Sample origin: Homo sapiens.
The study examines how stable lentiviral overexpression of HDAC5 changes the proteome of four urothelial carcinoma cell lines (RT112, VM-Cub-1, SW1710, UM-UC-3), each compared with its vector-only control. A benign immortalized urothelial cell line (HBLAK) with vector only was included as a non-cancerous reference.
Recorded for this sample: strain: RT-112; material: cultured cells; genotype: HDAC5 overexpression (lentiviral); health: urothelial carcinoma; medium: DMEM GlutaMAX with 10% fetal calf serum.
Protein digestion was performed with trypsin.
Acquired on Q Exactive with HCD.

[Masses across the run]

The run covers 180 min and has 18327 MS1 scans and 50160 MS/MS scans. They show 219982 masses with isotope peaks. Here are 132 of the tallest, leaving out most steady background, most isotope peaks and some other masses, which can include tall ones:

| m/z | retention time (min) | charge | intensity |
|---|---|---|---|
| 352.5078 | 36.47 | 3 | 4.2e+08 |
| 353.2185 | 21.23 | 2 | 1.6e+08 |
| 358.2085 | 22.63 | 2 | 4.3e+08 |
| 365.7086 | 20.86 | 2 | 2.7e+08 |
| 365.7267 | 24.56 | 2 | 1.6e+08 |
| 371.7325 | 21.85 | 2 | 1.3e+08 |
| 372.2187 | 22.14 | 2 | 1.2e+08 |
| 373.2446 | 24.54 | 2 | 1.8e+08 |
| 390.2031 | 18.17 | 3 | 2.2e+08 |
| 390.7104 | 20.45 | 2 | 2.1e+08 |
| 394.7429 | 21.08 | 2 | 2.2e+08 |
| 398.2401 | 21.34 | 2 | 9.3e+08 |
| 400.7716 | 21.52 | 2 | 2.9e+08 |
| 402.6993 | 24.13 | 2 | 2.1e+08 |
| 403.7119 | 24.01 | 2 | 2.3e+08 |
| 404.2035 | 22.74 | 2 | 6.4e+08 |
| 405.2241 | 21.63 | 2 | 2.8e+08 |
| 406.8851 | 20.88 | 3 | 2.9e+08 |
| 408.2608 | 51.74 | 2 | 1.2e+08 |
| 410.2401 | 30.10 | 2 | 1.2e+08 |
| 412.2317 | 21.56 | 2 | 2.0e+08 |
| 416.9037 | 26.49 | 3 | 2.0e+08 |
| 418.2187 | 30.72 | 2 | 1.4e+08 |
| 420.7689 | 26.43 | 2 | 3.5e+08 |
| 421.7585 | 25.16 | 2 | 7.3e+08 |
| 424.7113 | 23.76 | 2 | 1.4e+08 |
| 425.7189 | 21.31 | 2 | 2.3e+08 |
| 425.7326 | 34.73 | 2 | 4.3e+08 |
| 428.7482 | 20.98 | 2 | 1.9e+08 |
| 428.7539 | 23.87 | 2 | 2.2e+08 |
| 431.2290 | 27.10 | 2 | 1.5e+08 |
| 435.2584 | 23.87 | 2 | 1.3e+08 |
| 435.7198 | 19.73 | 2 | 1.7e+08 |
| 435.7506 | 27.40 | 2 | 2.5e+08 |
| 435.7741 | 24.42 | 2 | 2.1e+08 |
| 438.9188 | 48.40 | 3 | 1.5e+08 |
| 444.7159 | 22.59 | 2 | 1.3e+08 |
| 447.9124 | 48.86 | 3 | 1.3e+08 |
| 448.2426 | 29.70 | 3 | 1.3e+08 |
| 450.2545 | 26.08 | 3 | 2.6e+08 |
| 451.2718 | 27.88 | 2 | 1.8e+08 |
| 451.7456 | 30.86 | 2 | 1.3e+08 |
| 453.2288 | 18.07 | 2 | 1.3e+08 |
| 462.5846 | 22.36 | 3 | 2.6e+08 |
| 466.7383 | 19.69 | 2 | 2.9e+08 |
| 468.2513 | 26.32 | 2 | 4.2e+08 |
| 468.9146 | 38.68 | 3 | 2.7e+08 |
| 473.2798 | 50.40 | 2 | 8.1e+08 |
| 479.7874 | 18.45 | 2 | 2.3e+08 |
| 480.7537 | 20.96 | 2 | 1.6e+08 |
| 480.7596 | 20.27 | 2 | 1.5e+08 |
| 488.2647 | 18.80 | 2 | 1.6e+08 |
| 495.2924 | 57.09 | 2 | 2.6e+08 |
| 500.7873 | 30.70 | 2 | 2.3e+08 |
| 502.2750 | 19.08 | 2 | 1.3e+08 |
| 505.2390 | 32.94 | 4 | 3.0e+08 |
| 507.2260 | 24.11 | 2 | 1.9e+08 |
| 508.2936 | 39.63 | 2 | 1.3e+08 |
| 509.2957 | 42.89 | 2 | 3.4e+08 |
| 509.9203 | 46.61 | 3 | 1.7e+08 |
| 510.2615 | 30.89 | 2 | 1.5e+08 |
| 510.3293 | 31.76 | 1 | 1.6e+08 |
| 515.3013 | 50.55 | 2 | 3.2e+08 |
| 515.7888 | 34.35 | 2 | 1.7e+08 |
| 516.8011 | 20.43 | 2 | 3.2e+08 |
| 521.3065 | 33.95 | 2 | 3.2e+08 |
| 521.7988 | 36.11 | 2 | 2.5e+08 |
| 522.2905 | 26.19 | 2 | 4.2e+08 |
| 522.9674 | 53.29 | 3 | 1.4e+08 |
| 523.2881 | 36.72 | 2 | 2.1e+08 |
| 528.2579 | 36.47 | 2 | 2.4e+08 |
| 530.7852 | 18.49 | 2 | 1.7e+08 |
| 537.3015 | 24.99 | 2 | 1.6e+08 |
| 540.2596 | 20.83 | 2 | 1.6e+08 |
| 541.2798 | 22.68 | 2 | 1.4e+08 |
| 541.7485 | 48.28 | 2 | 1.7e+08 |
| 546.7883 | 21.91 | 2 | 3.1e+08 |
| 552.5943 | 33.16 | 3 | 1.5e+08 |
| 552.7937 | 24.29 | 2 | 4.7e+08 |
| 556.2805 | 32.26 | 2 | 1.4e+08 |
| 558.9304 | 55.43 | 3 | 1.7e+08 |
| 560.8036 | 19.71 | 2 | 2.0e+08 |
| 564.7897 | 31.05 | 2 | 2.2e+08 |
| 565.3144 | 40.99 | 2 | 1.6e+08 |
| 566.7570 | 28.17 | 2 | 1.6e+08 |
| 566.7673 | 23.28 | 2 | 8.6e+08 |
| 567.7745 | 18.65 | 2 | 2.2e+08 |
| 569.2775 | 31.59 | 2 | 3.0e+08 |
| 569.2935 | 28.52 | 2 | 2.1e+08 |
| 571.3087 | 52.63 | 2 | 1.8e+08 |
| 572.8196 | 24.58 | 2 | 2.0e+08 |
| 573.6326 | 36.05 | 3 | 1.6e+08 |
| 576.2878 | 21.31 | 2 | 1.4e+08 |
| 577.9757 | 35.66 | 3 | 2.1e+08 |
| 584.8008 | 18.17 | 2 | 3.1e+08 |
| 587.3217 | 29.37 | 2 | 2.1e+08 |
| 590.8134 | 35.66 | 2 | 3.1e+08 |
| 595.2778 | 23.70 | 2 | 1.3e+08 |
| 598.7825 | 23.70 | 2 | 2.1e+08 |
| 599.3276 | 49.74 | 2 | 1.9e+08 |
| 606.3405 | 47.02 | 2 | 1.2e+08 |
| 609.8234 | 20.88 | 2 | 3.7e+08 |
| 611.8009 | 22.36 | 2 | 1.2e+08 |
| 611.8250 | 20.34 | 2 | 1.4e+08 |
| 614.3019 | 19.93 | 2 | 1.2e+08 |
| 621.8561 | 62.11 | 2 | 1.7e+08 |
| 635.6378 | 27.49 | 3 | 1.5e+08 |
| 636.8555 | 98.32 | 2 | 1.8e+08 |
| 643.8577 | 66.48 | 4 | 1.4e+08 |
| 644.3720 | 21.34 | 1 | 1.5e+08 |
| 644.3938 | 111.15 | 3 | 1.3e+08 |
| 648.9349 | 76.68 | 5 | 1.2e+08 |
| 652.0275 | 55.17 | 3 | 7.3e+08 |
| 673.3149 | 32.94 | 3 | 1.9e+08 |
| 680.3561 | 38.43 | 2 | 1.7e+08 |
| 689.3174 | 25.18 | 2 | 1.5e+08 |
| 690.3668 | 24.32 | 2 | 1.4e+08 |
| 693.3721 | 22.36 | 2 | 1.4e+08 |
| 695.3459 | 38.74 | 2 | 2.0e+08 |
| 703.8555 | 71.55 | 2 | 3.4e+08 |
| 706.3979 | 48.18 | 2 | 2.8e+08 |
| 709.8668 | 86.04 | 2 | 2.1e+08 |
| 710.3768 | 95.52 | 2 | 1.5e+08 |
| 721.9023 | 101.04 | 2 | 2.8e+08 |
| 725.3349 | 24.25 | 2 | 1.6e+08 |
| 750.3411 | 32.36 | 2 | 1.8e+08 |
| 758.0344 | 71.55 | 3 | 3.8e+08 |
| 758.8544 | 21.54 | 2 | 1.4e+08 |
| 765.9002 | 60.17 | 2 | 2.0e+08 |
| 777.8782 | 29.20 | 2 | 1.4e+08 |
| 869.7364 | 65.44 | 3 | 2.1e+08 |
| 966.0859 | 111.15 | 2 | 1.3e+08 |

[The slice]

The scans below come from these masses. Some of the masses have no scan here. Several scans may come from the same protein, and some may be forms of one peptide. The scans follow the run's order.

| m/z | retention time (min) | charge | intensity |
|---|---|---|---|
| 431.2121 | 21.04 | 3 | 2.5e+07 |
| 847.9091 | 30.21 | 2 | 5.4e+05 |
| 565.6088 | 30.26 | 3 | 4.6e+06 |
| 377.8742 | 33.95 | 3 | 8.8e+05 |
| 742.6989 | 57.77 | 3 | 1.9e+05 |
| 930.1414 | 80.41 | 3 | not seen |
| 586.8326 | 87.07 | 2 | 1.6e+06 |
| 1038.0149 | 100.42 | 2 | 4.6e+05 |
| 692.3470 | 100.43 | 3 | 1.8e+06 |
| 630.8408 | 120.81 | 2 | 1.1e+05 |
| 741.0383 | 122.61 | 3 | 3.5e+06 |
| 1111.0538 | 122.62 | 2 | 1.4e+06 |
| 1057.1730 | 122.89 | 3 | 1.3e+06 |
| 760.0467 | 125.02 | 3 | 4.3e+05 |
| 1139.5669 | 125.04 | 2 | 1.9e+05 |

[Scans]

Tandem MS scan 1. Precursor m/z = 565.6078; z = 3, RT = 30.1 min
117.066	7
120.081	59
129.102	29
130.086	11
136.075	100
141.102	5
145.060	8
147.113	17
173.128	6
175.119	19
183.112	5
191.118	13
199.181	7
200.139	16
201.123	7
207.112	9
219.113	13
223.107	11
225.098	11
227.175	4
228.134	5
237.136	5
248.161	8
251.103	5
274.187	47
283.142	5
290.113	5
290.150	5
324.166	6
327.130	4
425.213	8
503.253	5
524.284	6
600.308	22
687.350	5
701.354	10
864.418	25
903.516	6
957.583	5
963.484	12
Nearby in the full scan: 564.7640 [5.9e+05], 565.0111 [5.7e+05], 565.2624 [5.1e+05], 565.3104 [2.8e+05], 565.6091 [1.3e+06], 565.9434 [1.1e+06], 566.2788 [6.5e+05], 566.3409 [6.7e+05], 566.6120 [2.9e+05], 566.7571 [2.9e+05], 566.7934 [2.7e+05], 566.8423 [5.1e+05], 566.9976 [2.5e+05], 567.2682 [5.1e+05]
Top hit: GSYSLSHVYTPNDVR, 0.99
Ion assignments: 136.075 [imm. Y] | 274.187 [y2] | 864.418 [y7] | 600.308 [y5] | 175.119 [y1] | 963.484 [y8] | 225.098 [internal SH] | 223.107 [internal SY-CO] | 701.354 [y6] | 425.213 [internal SLSH] | 145.060 [b2] | 117.066 [a2] | 201.123 [internal SL] | 173.128 [internal SL-CO] | 324.166 [internal SHV] | 251.103 [internal SY] | 183.112 [internal SL-H2O] | 290.113 [b3-H2O] | 237.136 [internal HV] | 503.253 [y4] | 327.130 [internal PND]

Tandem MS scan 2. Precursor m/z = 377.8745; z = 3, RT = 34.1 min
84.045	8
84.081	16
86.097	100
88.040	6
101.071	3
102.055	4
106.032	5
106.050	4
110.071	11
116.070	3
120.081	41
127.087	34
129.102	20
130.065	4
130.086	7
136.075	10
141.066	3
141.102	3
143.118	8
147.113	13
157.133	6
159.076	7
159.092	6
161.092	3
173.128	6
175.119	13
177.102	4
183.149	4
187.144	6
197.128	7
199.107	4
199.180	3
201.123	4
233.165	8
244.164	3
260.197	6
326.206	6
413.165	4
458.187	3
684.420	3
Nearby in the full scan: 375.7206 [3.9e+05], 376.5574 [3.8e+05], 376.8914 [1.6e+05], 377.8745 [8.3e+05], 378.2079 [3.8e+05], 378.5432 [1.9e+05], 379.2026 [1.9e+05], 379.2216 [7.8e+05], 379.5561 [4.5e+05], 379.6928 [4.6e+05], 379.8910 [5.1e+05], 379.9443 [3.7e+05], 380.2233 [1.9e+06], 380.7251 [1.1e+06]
Top hit: IPPFSLESNK, 0.55
Ion assignments: 86.097 [imm. L/I] | 120.081 [imm. F] | 129.102 [y1-H2O] | 84.081 [imm. K-NH3] | 147.113 [y1] | 84.045 [imm. E-H2O] | 130.086 [y1-NH3] | 173.128 [internal SL-CO] | 102.055 [imm. E] | 201.123 [internal SL] | 183.149 [a2]

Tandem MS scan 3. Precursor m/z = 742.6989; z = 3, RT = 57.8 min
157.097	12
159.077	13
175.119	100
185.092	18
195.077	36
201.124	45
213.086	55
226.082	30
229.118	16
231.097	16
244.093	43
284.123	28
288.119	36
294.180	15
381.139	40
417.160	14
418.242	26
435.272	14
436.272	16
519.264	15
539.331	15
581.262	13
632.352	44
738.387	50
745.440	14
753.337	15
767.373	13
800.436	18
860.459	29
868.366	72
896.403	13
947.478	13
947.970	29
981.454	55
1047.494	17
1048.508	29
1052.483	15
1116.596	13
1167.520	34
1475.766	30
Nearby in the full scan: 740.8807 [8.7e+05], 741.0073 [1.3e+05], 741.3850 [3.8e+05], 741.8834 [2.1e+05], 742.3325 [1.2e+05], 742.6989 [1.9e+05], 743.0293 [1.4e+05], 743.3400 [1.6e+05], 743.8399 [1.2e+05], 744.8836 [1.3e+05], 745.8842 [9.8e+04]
Top hit: SSSASTTEPDFQKDILIAC(+57.02)R, 0.90
Ion assignments: 175.119 [y1] | 738.387 [y12(2+)] | 632.352 [y5] | 244.093 [b3-H2O] | 1475.766 [y12] | 860.459 [y7] | 519.264 [y4] | 745.440 [y6] | 947.478 [y16(2+)]

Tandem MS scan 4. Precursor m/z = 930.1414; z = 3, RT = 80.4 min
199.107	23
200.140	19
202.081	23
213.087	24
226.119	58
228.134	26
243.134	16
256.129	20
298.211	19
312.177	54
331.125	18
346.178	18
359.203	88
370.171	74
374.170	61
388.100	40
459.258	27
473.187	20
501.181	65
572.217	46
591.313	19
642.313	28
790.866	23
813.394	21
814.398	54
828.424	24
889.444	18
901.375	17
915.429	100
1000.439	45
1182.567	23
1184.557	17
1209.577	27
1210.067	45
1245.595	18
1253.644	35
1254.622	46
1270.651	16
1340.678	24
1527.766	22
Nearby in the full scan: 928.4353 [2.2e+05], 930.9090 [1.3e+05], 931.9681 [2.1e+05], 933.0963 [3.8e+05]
Top hit: ALLAGGPDEADRGAPAAPGALPALC(+57.02)DPSR via the M+2 peak, 0.60
Ion assignments: 915.429 [y8] | 359.203 [y3] | 374.170 [y6(2+)] | 226.119 [internal GAP] | 1254.622 [b27-NH3(2+)] | 1253.644 [y12] | 1209.577 [y25(2+)] | 298.211 [b3]

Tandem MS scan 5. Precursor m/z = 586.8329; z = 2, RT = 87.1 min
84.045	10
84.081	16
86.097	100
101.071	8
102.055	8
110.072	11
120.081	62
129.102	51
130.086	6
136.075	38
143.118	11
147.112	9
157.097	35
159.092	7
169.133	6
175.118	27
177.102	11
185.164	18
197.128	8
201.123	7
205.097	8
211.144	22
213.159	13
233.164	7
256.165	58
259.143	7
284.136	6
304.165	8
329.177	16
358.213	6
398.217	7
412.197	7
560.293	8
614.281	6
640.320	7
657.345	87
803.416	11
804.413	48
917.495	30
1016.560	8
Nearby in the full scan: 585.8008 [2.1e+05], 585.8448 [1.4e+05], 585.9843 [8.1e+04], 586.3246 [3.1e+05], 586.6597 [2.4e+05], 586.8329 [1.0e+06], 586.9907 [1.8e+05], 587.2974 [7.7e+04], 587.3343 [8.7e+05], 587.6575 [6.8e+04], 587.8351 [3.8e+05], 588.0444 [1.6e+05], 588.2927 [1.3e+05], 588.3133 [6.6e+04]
Top hit: GVVLFPWQAR, 0.99
Ion assignments: 86.097 [imm. L/I] | 657.345 [y5] | 120.081 [imm. F] | 256.165 [b3] | 129.102 [a2] | 804.413 [y6] | 157.097 [b2] | 917.495 [y7] | 175.118 [y1] | 185.164 [internal VL-CO] | 329.177 [y5(2+)] | 213.159 [internal VL] | 84.045 [imm. Q-NH3] | 101.071 [imm. Q] | 560.293 [y4] | 1016.560 [y8] | 412.197 [internal PWQ] | 159.092 [imm. W] | 640.320 [y5-NH3] | 358.213 [internal LFP] | 284.136 [internal PW]

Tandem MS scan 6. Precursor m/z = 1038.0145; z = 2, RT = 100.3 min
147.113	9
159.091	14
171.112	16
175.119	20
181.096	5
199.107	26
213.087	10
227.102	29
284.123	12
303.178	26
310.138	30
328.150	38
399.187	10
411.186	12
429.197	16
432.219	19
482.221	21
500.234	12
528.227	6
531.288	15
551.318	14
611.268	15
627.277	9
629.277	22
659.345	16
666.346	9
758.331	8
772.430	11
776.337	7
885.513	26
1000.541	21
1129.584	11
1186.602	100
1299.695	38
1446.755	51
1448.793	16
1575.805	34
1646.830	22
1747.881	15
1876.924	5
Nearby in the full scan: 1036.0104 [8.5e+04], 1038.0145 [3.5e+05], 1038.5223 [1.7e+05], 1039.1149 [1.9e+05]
Top hit: TPETAEFLGEDLLQVEQR, 0.99
Ion assignments: 1186.602 [y10] | 1446.755 [y12] | 1299.695 [y11] | 328.150 [b3] | 1575.805 [y13] | 310.138 [b3-H2O] | 227.102 [internal PE] | 885.513 [y7] | 303.178 [y2] | 199.107 [b2] | 629.277 [b6] | 1646.830 [y14] | 1000.541 [y8] | 482.221 [b5-H2O] | 175.119 [y1] | 432.219 [y3] | 429.197 [b4] | 659.345 [y5] | 171.112 [a2] | 531.288 [y4] | 1747.881 [y15] | 611.268 [b6-H2O] | 411.186 [b4-H2O] | 500.234 [b5] | 1129.584 [y9] | 772.430 [y6] | 399.187 [internal PETA] | 758.331 [b7-H2O] | 776.337 [b7] | 528.227 [internal PETAE] | 1876.924 [y16] | 181.096 [b2-H2O]

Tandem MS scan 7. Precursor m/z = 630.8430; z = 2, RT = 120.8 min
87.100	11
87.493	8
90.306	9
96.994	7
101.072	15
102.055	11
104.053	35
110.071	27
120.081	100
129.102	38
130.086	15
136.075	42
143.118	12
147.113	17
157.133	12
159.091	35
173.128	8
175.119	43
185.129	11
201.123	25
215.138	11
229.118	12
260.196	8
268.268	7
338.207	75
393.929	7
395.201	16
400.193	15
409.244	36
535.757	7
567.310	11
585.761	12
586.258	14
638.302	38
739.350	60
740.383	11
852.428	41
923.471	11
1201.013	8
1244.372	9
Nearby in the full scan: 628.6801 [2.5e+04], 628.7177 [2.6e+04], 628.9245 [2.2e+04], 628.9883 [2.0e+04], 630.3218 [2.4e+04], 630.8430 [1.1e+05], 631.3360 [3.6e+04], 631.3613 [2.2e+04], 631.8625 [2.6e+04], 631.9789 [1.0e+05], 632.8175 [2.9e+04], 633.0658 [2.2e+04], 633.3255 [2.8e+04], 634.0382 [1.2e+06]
Top hit: (-17.03)-QILALTGWGYR, 0.99
Ion assignments: 338.207 [b3] | 739.350 [y6] | 175.119 [y1] | 136.075 [imm. Y] | 852.428 [y7] | 638.302 [y5] | 409.244 [b4] | 159.091 [imm. W] | 395.201 [y3] | 101.072 [imm. Q] | 157.133 [internal LA-CO] | 923.471 [y8] | 215.138 [internal LT] | 185.129 [internal LA]

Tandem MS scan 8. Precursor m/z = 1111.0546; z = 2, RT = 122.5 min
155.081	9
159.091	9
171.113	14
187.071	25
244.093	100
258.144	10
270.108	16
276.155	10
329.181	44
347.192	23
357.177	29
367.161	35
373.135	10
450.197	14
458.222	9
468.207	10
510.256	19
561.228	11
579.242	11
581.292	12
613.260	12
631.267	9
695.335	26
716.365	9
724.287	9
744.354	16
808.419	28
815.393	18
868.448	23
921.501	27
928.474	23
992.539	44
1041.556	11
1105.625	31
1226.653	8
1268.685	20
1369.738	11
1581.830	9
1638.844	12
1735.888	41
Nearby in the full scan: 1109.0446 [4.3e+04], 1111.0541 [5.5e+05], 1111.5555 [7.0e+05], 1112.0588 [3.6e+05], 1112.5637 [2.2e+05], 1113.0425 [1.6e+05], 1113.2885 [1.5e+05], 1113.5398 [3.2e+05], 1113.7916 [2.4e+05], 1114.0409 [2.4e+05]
Top hit: DAGIEPGPDTYLALLNAYAEK, 0.99
Ion assignments: 244.093 [b3] | 329.181 [y3-H2O] | 992.539 [y9] | 1735.888 [y16] | 367.161 [internal PGPD] | 1105.625 [y10] | 357.177 [b4] | 808.419 [y7] | 921.501 [y8] | 695.335 [y6] | 187.071 [b2] | 347.192 [y3] | 868.448 [y16(2+)] | 1268.685 [y11] | 510.256 [y4] | 270.108 [internal GPD] | 171.113 [internal GI] | 581.292 [y5] | 1638.844 [y15] | 1369.738 [y12] | 276.155 [y2] | 258.144 [y2-H2O] | 468.207 [b5-H2O] | 155.081 [internal PG]

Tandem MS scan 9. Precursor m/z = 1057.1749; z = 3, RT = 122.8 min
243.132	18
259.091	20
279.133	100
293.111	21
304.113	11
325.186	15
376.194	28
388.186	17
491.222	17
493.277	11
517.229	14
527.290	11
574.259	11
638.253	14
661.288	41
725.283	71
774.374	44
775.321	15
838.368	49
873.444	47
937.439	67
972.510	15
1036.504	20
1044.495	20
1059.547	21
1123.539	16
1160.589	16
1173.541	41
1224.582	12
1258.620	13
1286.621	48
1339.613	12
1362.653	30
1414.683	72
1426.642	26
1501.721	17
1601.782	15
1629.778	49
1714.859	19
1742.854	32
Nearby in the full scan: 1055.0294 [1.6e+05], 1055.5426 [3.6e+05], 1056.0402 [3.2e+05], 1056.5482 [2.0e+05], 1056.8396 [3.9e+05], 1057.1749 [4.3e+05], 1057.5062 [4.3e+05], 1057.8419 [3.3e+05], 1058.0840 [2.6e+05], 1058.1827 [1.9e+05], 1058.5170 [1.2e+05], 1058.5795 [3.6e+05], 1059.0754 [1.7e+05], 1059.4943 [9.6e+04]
Top hit: no peptide assigned

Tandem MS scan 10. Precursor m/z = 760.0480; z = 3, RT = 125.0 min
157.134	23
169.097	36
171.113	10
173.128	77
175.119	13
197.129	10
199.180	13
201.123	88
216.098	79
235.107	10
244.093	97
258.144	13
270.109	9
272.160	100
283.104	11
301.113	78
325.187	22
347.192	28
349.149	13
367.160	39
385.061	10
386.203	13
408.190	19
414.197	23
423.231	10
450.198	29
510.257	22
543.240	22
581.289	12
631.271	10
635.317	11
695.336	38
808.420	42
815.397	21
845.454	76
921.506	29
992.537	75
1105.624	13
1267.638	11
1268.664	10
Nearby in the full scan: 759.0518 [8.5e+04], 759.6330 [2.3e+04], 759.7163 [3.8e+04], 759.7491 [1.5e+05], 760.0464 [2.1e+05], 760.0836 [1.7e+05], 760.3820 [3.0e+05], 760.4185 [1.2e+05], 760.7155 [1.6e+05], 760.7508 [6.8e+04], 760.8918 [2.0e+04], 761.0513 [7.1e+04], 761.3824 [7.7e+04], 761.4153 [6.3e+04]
Relative to scan 8, the neutral mass is about 57.03 Da heavier. Recurring here: that scan's y3, y4, y5, y6, y7, y8, y9 and y10. Moved by the same mass: that scan's b2 to 244.093, b3 to 301.113, b4 to 414.197.
Top hit: (+57.02)-DAGIEPGPDTYLALLNAYAEK, 0.75
Ion assignments: 244.093 [b2] | 216.098 [a2] | 301.113 [b3] | 992.537 [y9] | 808.420 [y7] | 367.160 [internal PGPD] | 695.336 [y6] | 921.506 [y8] | 347.192 [y3] | 414.197 [b4] | 510.257 [y4] | 543.240 [b5] | 1105.624 [y10] | 349.149 [internal NAY] | 386.203 [a4] | 258.144 [y2-H2O] | 581.289 [y5] | 283.104 [b3-H2O] | 235.107 [internal AY] | 171.113 [internal GI] | 631.271 [internal PGPDTY] | 270.109 [internal GPD]

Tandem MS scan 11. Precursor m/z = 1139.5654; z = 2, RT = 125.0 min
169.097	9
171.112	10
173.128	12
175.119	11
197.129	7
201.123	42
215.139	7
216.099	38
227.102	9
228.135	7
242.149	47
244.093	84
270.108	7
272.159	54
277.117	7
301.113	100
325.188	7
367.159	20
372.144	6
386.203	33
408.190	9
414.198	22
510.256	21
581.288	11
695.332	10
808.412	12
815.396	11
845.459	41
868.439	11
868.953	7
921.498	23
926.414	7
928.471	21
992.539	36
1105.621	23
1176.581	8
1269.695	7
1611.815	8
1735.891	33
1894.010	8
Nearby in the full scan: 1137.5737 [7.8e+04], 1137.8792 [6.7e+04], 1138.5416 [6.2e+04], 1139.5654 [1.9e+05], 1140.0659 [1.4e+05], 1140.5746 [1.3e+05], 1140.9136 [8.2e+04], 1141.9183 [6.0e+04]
Compared with scan 8, the neutral mass is about 57.02 Da heavier. The peaks in common include scan 8's y5, y6, y7, y8, y9, y10, y16 and y16(2+). Moved by the same mass: that scan's b2 to 244.093, b3 to 301.113, b4 to 414.198.
Top hit: (+57.02)-DAGIEPGPDTYLALLNAYAEK, 0.70
Ion assignments: 301.113 [b3] | 244.093 [b2] | 242.149 [internal AGI] | 216.099 [a2] | 992.539 [y9] | 386.203 [a4] | 1735.891 [y16] | 921.498 [y8] | 1105.621 [y10] | 414.198 [b4] | 510.256 [y4] | 367.159 [internal PGPD] | 808.412 [y7] | 581.288 [y5] | 868.439 [y16(2+)] | 695.332 [y6] | 171.112 [internal GI] | 227.102 [internal EP] | 270.108 [internal GPD] | 228.135 [internal LN]

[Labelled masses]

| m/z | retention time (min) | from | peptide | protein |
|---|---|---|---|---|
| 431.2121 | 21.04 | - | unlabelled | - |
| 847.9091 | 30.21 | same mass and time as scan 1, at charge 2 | GSYSLSHVYTPNDVR | HEXB |
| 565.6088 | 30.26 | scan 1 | GSYSLSHVYTPNDVR | HEXB |
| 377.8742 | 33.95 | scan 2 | IPPFSLESNK (uncertain) | POLDIP2, if the peptide is right |
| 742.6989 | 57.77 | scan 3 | SSSASTTEPDFQKDILIAC(+57.02)R | LRPPRC |
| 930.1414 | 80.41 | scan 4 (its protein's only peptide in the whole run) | ALLAGGPDEADRGAPAAPGALPALC(+57.02)DPSR via the M+2 peak (uncertain) | MFSD1, if the peptide is right (rests on one peptide) |
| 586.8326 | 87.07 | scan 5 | GVVLFPWQAR | POLDIP2 |
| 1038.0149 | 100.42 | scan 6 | TPETAEFLGEDLLQVEQR | SH3BP1 |
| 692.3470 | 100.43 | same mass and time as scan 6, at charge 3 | TPETAEFLGEDLLQVEQR | SH3BP1 |
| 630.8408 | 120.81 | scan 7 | (-17.03)-QILALTGWGYR | SPG21 |
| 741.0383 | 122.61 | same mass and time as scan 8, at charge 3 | DAGIEPGPDTYLALLNAYAEK | LRPPRC |
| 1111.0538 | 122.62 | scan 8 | DAGIEPGPDTYLALLNAYAEK | LRPPRC |
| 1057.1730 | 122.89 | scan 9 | unlabelled | - |
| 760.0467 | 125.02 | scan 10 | (+57.02)-DAGIEPGPDTYLALLNAYAEK (uncertain) | LRPPRC, if the peptide is right |
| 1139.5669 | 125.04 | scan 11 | (+57.02)-DAGIEPGPDTYLALLNAYAEK (uncertain) | LRPPRC, if the peptide is right |

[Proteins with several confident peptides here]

- Scans 3 and 8: 2 peptides of Leucine-rich PPR motif-containing protein, mitochondrial (LRPPRC, P42704). These scans cover residues 260-280 and 1025-1044 of its 1394 residues. Scans 10 and 11 may belong here too.